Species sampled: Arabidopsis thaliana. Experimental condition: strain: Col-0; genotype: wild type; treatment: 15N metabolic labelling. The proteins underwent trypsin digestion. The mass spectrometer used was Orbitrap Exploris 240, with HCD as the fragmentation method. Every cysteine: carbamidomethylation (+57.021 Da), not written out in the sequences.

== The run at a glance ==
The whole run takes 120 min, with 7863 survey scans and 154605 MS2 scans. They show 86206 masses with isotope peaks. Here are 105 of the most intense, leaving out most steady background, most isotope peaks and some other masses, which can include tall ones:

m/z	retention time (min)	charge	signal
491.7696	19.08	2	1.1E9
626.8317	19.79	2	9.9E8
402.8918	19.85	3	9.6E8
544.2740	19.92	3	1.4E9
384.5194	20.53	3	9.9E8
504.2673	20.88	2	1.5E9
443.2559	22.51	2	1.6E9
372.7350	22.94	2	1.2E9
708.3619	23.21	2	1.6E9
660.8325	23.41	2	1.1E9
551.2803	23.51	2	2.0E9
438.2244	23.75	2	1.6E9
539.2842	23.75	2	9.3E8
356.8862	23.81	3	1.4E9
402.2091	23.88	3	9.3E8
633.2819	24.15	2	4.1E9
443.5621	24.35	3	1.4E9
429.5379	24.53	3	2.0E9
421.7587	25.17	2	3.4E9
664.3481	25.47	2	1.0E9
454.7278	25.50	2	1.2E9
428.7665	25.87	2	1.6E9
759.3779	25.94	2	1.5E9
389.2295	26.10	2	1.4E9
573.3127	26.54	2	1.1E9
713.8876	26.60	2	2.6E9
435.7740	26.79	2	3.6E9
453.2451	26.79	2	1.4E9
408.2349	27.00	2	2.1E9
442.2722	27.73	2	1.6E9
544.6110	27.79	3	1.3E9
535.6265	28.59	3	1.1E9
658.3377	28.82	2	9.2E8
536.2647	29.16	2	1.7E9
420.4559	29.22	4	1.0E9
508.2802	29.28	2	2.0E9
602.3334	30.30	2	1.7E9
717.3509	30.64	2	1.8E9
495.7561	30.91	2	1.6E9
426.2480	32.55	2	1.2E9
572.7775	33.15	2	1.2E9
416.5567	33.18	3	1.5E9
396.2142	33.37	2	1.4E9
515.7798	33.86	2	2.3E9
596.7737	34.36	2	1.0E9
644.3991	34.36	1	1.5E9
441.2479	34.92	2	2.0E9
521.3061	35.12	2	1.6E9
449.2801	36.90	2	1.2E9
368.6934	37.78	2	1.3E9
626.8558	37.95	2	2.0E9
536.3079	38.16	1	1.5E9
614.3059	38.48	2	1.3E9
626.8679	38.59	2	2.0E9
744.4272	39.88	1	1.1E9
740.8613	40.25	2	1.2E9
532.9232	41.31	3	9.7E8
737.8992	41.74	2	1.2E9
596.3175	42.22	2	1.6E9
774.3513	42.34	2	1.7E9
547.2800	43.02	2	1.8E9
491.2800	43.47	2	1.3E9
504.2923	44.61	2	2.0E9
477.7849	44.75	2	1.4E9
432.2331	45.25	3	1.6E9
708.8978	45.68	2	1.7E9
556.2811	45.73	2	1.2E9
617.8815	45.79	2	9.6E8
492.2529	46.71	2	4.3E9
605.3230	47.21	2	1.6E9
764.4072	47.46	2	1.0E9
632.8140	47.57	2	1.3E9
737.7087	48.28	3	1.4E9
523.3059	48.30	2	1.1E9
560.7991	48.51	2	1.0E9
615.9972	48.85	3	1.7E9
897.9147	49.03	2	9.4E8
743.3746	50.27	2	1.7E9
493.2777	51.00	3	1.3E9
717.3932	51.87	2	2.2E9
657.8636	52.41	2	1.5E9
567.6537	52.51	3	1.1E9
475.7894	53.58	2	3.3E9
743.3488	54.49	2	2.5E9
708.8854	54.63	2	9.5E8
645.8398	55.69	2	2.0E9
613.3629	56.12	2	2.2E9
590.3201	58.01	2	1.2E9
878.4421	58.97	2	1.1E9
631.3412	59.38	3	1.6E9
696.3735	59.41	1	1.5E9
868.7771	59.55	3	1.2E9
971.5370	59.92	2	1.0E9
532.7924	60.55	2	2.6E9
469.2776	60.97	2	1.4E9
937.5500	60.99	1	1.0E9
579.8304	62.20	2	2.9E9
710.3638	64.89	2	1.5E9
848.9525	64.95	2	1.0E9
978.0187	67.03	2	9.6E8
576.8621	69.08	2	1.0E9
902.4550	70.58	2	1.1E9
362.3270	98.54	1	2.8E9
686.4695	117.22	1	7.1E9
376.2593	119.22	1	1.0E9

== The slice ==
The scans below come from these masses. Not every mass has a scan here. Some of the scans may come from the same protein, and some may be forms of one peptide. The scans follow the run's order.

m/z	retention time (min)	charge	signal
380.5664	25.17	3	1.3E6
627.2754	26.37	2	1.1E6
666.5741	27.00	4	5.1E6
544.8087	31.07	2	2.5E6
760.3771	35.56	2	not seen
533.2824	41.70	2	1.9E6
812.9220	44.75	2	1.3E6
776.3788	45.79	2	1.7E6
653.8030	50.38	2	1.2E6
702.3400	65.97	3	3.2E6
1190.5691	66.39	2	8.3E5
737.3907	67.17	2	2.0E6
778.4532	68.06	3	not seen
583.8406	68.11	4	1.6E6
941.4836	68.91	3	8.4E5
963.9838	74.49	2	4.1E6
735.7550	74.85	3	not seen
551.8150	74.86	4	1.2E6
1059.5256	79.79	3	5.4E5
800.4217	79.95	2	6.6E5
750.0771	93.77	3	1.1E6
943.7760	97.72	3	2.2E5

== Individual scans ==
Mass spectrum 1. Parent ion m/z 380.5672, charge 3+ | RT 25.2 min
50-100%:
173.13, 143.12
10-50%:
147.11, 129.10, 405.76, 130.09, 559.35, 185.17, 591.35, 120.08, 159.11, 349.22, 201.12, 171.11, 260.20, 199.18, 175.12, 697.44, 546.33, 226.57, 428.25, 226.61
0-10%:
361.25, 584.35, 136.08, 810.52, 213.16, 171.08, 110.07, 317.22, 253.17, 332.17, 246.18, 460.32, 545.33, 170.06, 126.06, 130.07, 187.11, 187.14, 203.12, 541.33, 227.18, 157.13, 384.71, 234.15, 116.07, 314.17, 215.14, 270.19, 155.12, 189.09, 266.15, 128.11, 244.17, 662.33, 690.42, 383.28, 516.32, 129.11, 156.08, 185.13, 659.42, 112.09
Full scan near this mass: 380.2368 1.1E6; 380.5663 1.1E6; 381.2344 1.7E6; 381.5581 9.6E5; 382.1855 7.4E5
Peptide: ESILLRPPSK [99%]
Identified fragments: 147.11 [y1]; 234.15 [y2]; 428.25 [y4]; 584.35 [y5]; 697.44 [y6]; 349.22 [y6++]; 810.52 [y7]; 405.76 [y7++]; 129.10 [y1-H2O]; 130.09 [y1-NH3]; 314.17 [y3-NH3]; 189.09 [a2]; 383.28 [internal LLR]; 112.09 [imm. R-NH3]; 129.11 [imm. R]

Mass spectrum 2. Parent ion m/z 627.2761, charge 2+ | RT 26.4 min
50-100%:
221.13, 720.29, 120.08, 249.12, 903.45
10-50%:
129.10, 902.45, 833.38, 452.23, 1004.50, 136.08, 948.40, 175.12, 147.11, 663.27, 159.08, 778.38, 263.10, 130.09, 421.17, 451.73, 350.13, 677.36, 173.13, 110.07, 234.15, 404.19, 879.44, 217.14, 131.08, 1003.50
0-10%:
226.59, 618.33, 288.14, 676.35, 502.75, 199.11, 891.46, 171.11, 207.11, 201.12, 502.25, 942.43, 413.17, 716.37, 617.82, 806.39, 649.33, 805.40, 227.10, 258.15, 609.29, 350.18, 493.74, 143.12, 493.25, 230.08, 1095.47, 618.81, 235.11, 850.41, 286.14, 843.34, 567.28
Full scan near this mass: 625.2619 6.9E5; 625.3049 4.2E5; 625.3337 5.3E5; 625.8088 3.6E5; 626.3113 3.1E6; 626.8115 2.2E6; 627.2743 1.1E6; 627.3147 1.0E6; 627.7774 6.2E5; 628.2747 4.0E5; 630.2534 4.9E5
Peptide: ASFDLGGSDNDR [99%]
Identified fragments: 175.12 [y1]; 404.19 [y3]; 663.27 [y6]; 720.29 [y7]; 833.38 [y8]; 948.40 [y9]; 1095.47 [y10]; 159.08 [b2]; 421.17 [b4]; 288.14 [b3-H2O]; 131.08 [a2]; 286.14 [internal DLG]; 120.08 [imm. F]
Likely interfering peptide: TFTPEGETLEK, charge 2, m/z 626.31; its peaks: 147.11 [y1]; 249.12 [b2]; 676.35 [y6]; 805.40 [y7]; 902.45 [y8]; 1003.50 [y9]

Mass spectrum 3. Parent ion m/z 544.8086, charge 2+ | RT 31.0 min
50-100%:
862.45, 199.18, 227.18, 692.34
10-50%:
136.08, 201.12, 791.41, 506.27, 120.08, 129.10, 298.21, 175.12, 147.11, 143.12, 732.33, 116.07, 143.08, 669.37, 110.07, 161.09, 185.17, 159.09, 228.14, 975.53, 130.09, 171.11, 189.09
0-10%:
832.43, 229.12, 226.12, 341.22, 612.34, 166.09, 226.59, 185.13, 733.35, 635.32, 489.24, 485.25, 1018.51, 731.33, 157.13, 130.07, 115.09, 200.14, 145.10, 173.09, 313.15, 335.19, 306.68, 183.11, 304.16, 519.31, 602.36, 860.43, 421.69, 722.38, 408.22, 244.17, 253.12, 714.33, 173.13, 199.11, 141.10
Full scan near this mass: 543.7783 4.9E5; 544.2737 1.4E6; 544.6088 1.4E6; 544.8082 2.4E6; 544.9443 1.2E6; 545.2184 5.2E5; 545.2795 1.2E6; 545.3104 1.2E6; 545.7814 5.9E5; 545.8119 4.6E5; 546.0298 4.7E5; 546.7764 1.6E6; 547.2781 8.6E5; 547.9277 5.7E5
Peptide: ILAVGEPAYR [99%]
Identified fragments: 175.12 [y1]; 506.27 [y4]; 635.32 [y5]; 692.34 [y6]; 791.41 [y7]; 862.45 [y8]; 975.53 [y9]; 227.18 [b2]; 298.21 [b3]; 489.24 [y4-NH3]; 199.18 [a2]; 143.12 [internal AV-CO]; 157.13 [internal LA-CO]; 171.11 [internal AV]; 185.13 [internal LA]; 228.14 [internal AVG]; 341.22 [internal LAVG]; 136.08 [imm. Y]

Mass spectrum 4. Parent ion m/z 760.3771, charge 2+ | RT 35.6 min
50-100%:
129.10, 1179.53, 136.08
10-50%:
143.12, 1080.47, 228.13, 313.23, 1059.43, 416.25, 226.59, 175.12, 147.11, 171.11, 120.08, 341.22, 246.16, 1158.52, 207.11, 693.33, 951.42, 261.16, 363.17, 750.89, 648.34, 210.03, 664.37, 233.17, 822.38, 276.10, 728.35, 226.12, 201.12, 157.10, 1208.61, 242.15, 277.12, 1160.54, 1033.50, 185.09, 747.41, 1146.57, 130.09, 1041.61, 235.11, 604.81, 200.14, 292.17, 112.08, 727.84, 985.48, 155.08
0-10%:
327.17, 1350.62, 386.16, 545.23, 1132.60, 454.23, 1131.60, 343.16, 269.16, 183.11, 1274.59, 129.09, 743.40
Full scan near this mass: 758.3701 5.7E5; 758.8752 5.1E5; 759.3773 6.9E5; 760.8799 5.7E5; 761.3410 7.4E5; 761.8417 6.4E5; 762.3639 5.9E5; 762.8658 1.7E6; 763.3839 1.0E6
Peptide: VAGIVEEEGNEFAR [99%]
Identified fragments: 175.12 [y1]; 246.16 [y2]; 693.33 [y6]; 822.38 [y7]; 951.42 [y8]; 1080.47 [y9]; 1179.53 [y10]; 171.11 [b2]; 228.13 [b3]; 341.22 [b4]; 1274.59 [b12]; 143.12 [a2]; 200.14 [a3]; 313.23 [a4]; 242.15 [internal AGI]; 120.08 [imm. F]

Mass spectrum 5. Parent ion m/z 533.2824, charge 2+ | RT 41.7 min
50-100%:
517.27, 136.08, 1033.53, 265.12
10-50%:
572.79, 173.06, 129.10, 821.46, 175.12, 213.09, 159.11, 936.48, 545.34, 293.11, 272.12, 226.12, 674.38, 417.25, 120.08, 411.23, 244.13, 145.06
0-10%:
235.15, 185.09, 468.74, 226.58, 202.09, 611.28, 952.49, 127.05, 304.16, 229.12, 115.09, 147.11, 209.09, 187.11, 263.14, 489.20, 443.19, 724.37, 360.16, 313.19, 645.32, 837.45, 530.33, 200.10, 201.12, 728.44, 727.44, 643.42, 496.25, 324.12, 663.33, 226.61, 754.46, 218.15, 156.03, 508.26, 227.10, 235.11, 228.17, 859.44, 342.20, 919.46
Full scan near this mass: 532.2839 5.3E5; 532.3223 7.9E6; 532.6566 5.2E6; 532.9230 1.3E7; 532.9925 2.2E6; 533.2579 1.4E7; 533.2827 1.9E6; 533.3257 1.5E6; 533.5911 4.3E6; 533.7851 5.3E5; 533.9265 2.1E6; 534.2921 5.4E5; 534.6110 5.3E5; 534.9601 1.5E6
Peptide: IDLIDSYAR [99%]
Identified fragments: 175.12 [y1]; 496.25 [y4]; 611.28 [y5]; 724.37 [y6]; 837.45 [y7]; 229.12 [b2]; 342.20 [b3]; 201.12 [a2]; 136.08 [imm. Y]
Likely interfering peptide: DGVYEPDFEKLER, charge 3, m/z 532.92; its peaks: 173.06 [b2]; 272.12 [b3]; 304.16 [y2]; 417.25 [y3]; 545.34 [y4]; 674.38 [y5]; 821.46 [y6]; 936.48 [y7]; 1033.53 [y8]

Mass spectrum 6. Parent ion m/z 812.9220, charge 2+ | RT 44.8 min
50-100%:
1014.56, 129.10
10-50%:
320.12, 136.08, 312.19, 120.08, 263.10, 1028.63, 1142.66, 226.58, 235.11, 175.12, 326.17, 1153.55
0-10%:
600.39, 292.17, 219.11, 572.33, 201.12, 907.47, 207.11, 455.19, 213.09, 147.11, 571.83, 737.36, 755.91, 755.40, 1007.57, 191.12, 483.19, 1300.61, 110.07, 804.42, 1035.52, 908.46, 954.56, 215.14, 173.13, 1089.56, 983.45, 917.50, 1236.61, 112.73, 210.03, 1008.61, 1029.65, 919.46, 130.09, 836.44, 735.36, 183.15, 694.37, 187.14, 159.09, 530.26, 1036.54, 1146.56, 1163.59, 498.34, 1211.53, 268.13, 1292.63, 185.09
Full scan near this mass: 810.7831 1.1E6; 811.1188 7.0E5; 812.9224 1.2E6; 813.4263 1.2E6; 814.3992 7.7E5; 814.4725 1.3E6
Peptide: DFGYKPTTDLAAGLR [99%]
Identified fragments: 175.12 [y1]; 600.39 [y6]; 917.50 [y9]; 1014.56 [y10]; 1142.66 [y11]; 571.83 [y11++]; 755.40 [y14++]; 263.10 [b2]; 320.12 [b3]; 483.19 [b4]; 235.11 [a2]; 455.19 [a4]; 804.42 [prec-NH3++]; 292.17 [internal YK]; 120.08 [imm. F]; 136.08 [imm. Y]; 572.33 [y11++ M+1]; 755.91 [y14++ M+1]
Likely interfering peptide: DPIFGLTM[Oxidation]GASSQASK, charge 2, m/z 813.40; its peaks: 147.11 [y1]; 213.09 [b2]; 326.17 [b3]; 530.26 [b5]; 735.36 [y8]; 983.45 [y10]; 1153.55 [y12]

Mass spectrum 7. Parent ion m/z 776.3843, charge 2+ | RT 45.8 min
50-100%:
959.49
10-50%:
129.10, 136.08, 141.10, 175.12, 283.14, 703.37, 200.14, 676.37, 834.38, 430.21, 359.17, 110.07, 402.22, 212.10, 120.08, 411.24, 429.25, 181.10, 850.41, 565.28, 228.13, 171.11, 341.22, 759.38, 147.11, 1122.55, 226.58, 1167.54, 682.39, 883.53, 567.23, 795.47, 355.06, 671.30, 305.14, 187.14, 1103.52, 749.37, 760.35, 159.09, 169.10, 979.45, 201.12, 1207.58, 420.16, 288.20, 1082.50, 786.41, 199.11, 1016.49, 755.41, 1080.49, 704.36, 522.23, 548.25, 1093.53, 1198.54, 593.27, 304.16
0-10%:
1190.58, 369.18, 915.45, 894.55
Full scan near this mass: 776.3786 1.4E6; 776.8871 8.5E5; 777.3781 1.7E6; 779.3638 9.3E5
Peptide: APNFYPGEPMSLTK [90%]
Identified fragments: 147.11 [y1]; 676.37 [y6]; 959.49 [y9]; 1122.55 [y10]; 169.10 [b2]; 283.14 [b3]; 430.21 [b4]; 593.27 [b5]; 129.10 [y1-H2O]; 141.10 [a2]; 402.22 [a4]; 565.28 [a5]; 359.17 [internal PNF]; 120.08 [imm. F]; 136.08 [imm. Y]

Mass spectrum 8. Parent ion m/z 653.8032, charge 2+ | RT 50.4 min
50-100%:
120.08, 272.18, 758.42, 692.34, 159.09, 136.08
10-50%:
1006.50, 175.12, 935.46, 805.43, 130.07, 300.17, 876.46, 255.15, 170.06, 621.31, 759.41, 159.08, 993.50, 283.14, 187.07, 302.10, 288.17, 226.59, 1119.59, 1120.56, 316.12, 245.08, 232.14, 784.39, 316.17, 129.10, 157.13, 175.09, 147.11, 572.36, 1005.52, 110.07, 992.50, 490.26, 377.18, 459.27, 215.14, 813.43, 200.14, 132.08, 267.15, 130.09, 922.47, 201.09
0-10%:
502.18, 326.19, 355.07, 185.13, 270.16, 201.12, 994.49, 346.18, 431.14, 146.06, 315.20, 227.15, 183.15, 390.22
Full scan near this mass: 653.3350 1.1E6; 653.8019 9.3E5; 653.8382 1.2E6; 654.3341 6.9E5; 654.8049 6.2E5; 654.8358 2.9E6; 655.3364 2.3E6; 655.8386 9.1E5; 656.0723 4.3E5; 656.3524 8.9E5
Peptide: DADEALAMISDR [99%]
Identified fragments: 175.12 [y1]; 377.18 [y3]; 490.26 [y4]; 621.31 [y5]; 692.34 [y6]; 805.43 [y7]; 876.46 [y8]; 1005.52 [y9]; 187.07 [b2]; 302.10 [b3]; 431.14 [b4]; 502.18 [b5]; 159.08 [a2]; 316.12 [internal ADE]

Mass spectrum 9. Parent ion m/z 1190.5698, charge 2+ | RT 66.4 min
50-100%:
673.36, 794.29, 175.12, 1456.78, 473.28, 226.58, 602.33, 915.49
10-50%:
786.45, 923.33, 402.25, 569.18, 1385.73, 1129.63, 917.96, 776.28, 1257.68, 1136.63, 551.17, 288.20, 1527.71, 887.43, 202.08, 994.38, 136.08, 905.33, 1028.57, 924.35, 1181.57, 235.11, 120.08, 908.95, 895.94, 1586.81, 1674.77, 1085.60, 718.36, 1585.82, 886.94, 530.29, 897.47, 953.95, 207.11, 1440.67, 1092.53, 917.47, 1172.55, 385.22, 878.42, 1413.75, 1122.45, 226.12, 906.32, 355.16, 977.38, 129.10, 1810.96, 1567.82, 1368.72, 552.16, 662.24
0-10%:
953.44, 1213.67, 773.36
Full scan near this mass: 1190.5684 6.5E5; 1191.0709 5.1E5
Peptide: SFLSTGLFSSSSSSSSIGGAAWEK [90%]
Identified fragments: 718.36 [y7]; 1092.53 [y11]; 1440.67 [y15]; 1527.71 [y16]; 1674.77 [y17]; 235.11 [b2]; 129.10 [y1-H2O]; 207.11 [a2]; 1181.57 [prec-H2O++]; 120.08 [imm. F]

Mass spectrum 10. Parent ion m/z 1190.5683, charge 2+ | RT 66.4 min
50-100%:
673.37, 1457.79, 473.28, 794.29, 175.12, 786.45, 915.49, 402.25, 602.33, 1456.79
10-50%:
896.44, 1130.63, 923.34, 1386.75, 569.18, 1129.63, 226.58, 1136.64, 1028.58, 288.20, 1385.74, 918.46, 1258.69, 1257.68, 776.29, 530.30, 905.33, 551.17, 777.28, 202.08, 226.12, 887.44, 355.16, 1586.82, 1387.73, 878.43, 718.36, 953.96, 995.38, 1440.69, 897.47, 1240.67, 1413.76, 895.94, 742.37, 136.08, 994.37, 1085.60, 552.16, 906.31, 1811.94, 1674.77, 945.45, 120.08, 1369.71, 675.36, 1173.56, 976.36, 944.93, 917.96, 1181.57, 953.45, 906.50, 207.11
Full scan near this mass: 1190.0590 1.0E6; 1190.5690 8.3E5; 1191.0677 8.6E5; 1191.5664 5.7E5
Peptide: SFLSTGLFSSSSSSSSIGGAAWEK [60%]; or QFWTRTETMYVFCDLNIR [5%]; or none of these [35%]
More than one sequence is compatible with the scan.
Identified fragments, taking the likeliest candidate: 718.36 [y7]; 918.46 [y9]; 1674.77 [y17]; 207.11 [a2]; 1181.57 [prec-H2O++]; 120.08 [imm. F]

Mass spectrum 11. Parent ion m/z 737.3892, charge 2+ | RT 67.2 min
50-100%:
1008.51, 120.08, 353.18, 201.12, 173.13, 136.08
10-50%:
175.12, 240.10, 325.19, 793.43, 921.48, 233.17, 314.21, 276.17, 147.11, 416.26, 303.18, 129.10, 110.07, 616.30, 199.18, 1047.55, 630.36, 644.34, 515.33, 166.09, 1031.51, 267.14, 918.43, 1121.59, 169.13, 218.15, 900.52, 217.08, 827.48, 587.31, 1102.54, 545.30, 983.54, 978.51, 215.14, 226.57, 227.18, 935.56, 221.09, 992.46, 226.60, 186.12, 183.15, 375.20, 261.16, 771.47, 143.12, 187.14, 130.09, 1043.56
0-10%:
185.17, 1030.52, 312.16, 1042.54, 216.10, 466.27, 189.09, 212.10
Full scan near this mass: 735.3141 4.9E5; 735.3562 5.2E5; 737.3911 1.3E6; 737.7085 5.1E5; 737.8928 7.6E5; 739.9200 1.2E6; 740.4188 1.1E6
Peptide: [Gln->pyro-Glu]-QQLLSQYDVLQR [99%]
Identified fragments: 175.12 [y1]; 303.18 [y2]; 416.26 [y3]; 515.33 [y4]; 630.36 [y5]; 793.43 [y6]; 921.48 [y7]; 1008.51 [y8]; 1121.59 [y9]; 240.10 [b2]; 353.18 [b3]; 466.27 [b4]; 212.10 [a2]; 325.19 [a3]; 314.21 [internal LLS]; 136.08 [imm. Y]

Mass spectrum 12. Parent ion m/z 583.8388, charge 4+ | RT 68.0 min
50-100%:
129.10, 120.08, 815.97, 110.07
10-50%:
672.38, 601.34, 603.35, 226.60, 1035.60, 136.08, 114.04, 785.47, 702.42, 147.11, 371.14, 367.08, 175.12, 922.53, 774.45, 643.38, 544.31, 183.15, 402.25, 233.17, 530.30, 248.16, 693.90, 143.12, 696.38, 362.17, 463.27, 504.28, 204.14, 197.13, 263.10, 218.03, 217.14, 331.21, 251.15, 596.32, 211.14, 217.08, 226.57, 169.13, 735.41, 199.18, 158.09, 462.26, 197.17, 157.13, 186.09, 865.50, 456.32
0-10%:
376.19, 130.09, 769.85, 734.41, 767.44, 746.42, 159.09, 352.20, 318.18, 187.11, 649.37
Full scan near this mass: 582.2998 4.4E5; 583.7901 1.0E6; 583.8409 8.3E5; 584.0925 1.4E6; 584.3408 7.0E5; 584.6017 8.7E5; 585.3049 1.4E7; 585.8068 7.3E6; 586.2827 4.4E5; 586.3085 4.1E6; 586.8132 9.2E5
Peptide: KLFDVVPFTHILHLAAQAGVR [99%]
Identified fragments: 175.12 [y1]; 331.21 [y3]; 402.25 [y4]; 530.30 [y5]; 601.34 [y6]; 672.38 [y7]; 785.47 [y8]; 922.53 [y9]; 1035.60 [y10]; 643.38 [y12++]; 693.90 [y13++]; 767.44 [y14++]; 815.97 [y15++]; 544.31 [y15+++]; 865.50 [y16++]; 735.41 [y20+++]; 504.28 [b4]; 603.35 [b5]; 702.42 [b6]; 649.37 [b11++]; 774.45 [b13++]; 158.09 [y1-NH3]; 169.13 [internal VP-CO]; 197.13 [internal VP]; 251.15 [internal HI]; 263.10 [internal FD]; 352.20 [internal THI]; 362.17 [internal FDV]; 376.19 [internal LFD]; 596.32 [internal PFTHI]; 110.07 [imm. H]; 120.08 [imm. F]

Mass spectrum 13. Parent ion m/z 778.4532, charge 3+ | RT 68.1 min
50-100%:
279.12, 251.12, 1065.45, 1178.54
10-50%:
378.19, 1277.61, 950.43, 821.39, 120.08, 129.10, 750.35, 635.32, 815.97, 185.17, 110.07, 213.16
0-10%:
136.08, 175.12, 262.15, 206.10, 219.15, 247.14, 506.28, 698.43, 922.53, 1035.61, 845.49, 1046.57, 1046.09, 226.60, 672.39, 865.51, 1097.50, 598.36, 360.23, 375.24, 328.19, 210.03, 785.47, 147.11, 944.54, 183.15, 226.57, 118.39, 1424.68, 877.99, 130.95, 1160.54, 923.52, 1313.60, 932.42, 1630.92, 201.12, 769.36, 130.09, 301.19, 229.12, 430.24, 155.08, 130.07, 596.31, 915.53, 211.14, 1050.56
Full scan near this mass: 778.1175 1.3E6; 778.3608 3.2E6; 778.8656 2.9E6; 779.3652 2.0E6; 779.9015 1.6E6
Peptide: KLFDVVPFTHILHLAAQAGVR as its M+1 isotope [85%]; or none of these [15%]
Identified fragments: 175.12 [y1]; 672.39 [y7]; 785.47 [y8]; 922.53 [y9]; 1035.61 [y10]; 1630.92 [y15]; 815.97 [y15++]; 865.51 [y16++]; 1046.09 [y19++]; 328.19 [y7-NH3++]; 110.07 [imm. H]; 120.08 [imm. F]

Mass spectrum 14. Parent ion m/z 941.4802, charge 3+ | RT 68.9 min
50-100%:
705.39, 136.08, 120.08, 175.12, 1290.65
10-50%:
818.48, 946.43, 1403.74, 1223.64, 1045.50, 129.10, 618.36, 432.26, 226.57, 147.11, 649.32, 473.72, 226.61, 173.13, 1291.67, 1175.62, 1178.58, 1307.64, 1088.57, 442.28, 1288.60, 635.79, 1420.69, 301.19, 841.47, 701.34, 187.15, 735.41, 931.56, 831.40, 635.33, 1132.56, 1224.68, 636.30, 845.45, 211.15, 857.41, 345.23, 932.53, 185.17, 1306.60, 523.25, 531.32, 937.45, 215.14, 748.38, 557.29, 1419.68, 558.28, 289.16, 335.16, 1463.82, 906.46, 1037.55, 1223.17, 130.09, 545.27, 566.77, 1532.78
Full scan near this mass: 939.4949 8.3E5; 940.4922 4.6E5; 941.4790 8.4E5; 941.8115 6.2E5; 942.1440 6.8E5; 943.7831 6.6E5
Peptide: SRDSVGSAADVSSSILDDELLSSVSAVR [99%]
Identified fragments: 175.12 [y1]; 345.23 [y3]; 432.26 [y4]; 531.32 [y5]; 618.36 [y6]; 705.39 [y7]; 818.48 [y8]; 931.56 [y9]; 1175.62 [y11]; 1290.65 [y12]; 1403.74 [y13]; 545.27 [b5]; 831.40 [b9]; 946.43 [b10]; 473.72 [b10++]; 1045.50 [b11]; 523.25 [b11++]; 566.77 [b12++]; 1306.60 [b14]; 1419.68 [b15]; 1532.78 [b16]; 1223.64 [y25-H2O++]; 1288.60 [b14-H2O]; 701.34 [b15-H2O++]; 1420.69 [b15 M+1]

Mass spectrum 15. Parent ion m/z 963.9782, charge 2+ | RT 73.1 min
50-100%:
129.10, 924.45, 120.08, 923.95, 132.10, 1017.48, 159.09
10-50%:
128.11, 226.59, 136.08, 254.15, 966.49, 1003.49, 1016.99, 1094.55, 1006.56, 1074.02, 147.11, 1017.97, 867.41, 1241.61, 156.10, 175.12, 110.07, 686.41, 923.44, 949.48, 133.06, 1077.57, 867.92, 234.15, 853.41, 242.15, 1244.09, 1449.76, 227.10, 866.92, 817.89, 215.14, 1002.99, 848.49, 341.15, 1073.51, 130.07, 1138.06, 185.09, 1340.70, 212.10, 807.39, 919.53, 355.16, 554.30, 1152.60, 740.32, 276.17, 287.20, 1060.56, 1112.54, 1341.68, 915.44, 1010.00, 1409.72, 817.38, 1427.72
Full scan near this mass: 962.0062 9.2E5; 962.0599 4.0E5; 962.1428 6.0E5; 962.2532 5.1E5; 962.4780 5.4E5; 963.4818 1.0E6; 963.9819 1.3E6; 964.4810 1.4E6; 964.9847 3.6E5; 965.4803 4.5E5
Peptide: none found

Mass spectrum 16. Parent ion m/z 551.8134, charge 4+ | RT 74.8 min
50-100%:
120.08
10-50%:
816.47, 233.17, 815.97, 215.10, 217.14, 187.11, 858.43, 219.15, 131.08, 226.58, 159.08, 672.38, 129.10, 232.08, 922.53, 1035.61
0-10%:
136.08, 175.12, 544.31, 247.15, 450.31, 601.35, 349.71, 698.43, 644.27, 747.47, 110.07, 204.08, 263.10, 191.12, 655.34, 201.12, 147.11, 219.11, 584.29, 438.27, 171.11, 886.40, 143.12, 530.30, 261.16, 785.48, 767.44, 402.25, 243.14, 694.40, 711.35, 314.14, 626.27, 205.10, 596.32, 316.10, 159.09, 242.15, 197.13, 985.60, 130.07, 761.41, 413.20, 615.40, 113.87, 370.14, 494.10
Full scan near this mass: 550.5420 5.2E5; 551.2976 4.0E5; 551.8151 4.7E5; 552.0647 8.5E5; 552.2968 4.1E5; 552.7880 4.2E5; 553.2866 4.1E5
Relative to scan 12, this peptide measures about 128.10 Da lighter. Recurring here: that scan's y6, y7, y8, y9, y10, y14++, y15++ and y15+++.
Peptide: LFDVVPFTHILHLAAQAGVR [99%]
Identified fragments: 175.12 [y1]; 402.25 [y4]; 530.30 [y5]; 601.35 [y6]; 672.38 [y7]; 785.48 [y8]; 922.53 [y9]; 1035.61 [y10]; 767.44 [y14++]; 815.97 [y15++]; 544.31 [y15+++]; 261.16 [b2]; 233.17 [a2]; 596.32 [internal PFTHI]; 110.07 [imm. H]; 120.08 [imm. F]; 816.47 [y15++ M+1]

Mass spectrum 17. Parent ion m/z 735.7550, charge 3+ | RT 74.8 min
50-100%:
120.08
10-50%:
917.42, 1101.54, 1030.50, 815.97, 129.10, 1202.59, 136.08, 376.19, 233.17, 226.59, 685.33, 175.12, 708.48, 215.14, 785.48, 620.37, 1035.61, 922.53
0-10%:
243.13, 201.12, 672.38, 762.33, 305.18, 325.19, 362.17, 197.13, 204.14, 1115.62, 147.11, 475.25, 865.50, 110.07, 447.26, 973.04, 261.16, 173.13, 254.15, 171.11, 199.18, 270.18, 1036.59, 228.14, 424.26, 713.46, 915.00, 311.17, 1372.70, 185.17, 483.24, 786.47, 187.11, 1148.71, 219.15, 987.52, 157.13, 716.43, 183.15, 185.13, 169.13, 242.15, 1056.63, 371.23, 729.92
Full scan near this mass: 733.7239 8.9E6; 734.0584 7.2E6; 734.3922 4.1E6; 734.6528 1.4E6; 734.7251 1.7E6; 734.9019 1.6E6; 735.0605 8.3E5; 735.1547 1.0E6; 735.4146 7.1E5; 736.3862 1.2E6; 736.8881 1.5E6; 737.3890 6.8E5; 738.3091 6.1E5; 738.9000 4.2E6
Peptide: LFDVVPFTHILHLAAQAGVR as its M+1 isotope [90%]
Identified fragments: 175.12 [y1]; 672.38 [y7]; 922.53 [y9]; 1035.61 [y10]; 1148.71 [y11]; 815.97 [y15++]; 865.50 [y16++]; 261.16 [b2]; 376.19 [b3]; 475.25 [b4]; 233.17 [a2]; 228.14 [internal AGV]; 362.17 [internal FDV]; 483.24 [internal PFTH]; 110.07 [imm. H]; 120.08 [imm. F]

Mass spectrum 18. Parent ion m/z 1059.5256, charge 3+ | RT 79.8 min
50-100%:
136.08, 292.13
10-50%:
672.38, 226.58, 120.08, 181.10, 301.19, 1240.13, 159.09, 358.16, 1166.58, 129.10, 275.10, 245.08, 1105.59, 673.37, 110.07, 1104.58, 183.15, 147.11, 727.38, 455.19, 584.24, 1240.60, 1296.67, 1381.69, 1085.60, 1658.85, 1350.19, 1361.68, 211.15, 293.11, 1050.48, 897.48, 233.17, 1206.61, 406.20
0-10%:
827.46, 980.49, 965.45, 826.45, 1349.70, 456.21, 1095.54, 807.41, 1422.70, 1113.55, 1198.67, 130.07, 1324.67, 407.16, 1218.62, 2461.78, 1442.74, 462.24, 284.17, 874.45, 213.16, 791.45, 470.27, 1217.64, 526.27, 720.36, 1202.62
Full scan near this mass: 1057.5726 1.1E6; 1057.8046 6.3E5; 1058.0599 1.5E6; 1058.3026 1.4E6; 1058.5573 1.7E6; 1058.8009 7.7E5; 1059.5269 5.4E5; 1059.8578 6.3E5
Peptide: YQYELFSGDITSIDSEELGKDIPLWEK as its M+1 isotope [90%]
Identified fragments: 147.11 [y1]; 462.24 [y3]; 672.38 [y5]; 1085.60 [y9]; 1198.67 [y10]; 1658.85 [y14]; 980.49 [y17++]; 1166.58 [y21++]; 1240.13 [y22++]; 1296.67 [y23++]; 1442.74 [y25++]; 292.13 [b2]; 455.19 [b3]; 584.24 [b4]; 129.10 [y1-H2O]; 720.36 [y12-NH3++]; 275.10 [b2-NH3]; 183.15 [internal IP-CO]; 211.15 [internal IP]; 293.11 [internal YE]; 406.20 [internal YEL]; 407.16 [internal FSGD]; 526.27 [internal PLWE]; 120.08 [imm. F]; 136.08 [imm. Y]; 159.09 [imm. W]

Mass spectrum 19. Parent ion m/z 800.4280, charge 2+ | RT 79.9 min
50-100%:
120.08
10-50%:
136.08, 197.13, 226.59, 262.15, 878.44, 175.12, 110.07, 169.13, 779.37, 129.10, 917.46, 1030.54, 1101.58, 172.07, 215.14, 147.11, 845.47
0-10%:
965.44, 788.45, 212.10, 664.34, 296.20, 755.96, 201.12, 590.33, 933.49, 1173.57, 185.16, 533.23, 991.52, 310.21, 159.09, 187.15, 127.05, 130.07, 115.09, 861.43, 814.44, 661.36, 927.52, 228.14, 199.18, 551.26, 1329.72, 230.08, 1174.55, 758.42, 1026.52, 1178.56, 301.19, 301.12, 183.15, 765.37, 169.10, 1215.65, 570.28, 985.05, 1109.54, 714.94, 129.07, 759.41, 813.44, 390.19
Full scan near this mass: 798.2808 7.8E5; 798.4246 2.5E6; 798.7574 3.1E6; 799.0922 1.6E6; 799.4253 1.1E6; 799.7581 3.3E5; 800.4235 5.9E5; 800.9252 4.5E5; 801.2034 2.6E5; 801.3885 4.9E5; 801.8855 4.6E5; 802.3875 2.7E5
Peptide: GNVDLALSIFYTMR [90%]
Identified fragments: 175.12 [y1]; 917.46 [y7]; 1101.58 [y9]; 172.07 [b2]; 570.28 [b6]; 1030.54 [b10]; 390.19 [y3-NH3]; 120.08 [imm. F]; 136.08 [imm. Y]

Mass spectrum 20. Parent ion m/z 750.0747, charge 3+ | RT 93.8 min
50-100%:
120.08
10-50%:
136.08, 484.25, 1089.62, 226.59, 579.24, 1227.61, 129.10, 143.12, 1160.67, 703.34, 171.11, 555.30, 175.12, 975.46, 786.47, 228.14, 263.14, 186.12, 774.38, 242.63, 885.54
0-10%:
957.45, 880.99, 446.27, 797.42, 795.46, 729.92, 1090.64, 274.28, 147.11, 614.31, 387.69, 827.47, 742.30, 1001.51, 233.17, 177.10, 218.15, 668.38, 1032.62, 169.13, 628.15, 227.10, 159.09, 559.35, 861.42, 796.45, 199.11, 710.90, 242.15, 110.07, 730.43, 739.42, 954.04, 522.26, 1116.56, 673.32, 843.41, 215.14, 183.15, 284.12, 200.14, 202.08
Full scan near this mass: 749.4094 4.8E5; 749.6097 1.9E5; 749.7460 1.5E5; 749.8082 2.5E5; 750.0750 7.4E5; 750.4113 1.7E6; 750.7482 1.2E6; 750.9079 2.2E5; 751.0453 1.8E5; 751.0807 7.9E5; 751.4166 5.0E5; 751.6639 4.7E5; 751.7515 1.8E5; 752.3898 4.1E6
Peptide: NPQSYIASNIAGFVNLLEVAK [99%]
Identified fragments: 147.11 [y1]; 218.15 [y2]; 446.27 [y4]; 559.35 [y5]; 786.47 [y7]; 885.54 [y8]; 1032.62 [y9]; 1089.62 [y10]; 1160.67 [y11]; 703.34 [b6]; 774.38 [b7]; 861.42 [b8]; 975.46 [b9]; 129.10 [y1-H2O]; 200.14 [y2-H2O]; 843.41 [b8-H2O]; 957.45 [b9-H2O]; 143.12 [internal VA-CO]; 171.11 [internal VA]; 202.08 [internal SN]; 228.14 [internal NI]; 242.15 [internal IAG]; 120.08 [imm. F]; 136.08 [imm. Y]

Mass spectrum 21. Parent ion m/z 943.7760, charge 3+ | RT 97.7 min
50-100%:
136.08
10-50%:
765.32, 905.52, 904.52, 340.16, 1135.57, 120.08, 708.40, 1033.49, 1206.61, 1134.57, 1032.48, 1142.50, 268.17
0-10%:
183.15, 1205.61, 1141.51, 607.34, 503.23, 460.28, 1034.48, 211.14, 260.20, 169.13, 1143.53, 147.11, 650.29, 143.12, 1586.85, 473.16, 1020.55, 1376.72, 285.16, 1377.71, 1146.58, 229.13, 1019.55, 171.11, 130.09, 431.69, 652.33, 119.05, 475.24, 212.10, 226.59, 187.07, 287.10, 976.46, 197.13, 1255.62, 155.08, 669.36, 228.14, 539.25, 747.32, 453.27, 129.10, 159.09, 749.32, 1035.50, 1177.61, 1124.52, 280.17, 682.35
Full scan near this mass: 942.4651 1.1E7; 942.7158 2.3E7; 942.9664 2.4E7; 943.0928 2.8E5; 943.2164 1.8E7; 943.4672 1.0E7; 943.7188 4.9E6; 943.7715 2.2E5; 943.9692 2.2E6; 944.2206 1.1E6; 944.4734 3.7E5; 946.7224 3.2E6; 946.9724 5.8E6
Peptide: not identified
Some peaks fit a peptide that may have been co-isolated: INGLDGVGEGNDLYPGGQYFDPLGLADDPVTFAELK, charge 4, m/z 942.46; its peaks: 147.11 [y1]; 228.14 [b2]; 260.20 [y2]; 285.16 [b3]; 607.34 [y5]; 904.52 [y8]; 1019.55 [y9]; 1134.57 [y10]; 1141.51 [b12]

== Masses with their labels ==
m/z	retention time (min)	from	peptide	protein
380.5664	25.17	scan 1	ESILLRPPSK	Pentatricopeptide repeat (PPR) superfamily protein (Q8VYZ8)
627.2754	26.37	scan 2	ASFDLGGSDNDR	Pentatricopeptide repeat (PPR) superfamily protein (Q8VYZ8)
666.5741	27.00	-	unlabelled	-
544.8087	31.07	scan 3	ILAVGEPAYR	Pentatricopeptide repeat (PPR) superfamily protein (Q8VYZ8)
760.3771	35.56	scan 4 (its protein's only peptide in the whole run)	VAGIVEEEGNEFAR	Transmembrane protein (A0A1I9LQC2) (rests on one peptide)
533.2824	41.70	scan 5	IDLIDSYAR	Pentatricopeptide repeat (PPR) superfamily protein (Q8VYZ8)
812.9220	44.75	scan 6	DFGYKPTTDLAAGLR	GAE6
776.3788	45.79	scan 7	APNFYPGEPMSLTK	Pentatricopeptide repeat (PPR) superfamily protein (Q8VYZ8)
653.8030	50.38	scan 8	DADEALAMISDR	Pentatricopeptide repeat (PPR) superfamily protein (Q8VYZ8)
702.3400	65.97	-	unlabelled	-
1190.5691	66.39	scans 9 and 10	SFLSTGLFSSSSSSSSIGGAAWEK	GAE6
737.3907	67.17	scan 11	[Gln->pyro-Glu]-QQLLSQYDVLQR	Pentatricopeptide repeat (PPR) superfamily protein (Q8VYZ8)
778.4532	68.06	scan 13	KLFDVVPFTHILHLAAQAGVR as its M+1 isotope	GAE6
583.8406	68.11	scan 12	KLFDVVPFTHILHLAAQAGVR	GAE6
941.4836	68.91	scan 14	SRDSVGSAADVSSSILDDELLSSVSAVR	Pentatricopeptide repeat (PPR) superfamily protein (Q8VYZ8)
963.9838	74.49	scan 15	unlabelled	-
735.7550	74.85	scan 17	LFDVVPFTHILHLAAQAGVR as its M+1 isotope	GAE6
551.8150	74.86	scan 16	LFDVVPFTHILHLAAQAGVR	GAE6
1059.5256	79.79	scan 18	YQYELFSGDITSIDSEELGKDIPLWEK as its M+1 isotope	Pentatricopeptide repeat (PPR) superfamily protein (Q8VYZ8)
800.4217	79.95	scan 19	GNVDLALSIFYTMR	Pentatricopeptide repeat (PPR) superfamily protein (Q8VYZ8)
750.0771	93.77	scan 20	NPQSYIASNIAGFVNLLEVAK	GAE6
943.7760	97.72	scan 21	unlabelled	-

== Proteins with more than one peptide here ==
- Scans 1, 2, 3, 5, 7, 8, 11, 14, 18 and 19: 10 peptides of Pentatricopeptide repeat (PPR) superfamily protein (At1g64430, Q8VYZ8). These scans cover residues 56-95, 120-145, 224-250, 321-334, 340-349, 422-433, 459-468 and 489-497 of its 559 residues.
- Scans 6, 9, 12, 13, 16, 17 and 20: 5 peptides of UDP-glucuronate 4-epimerase 6 (GAE6, Q9LIS3). These scans cover residues 75-98, 180-200, 205-225 and 419-433 of its 460 residues. Scan 10 may belong here too.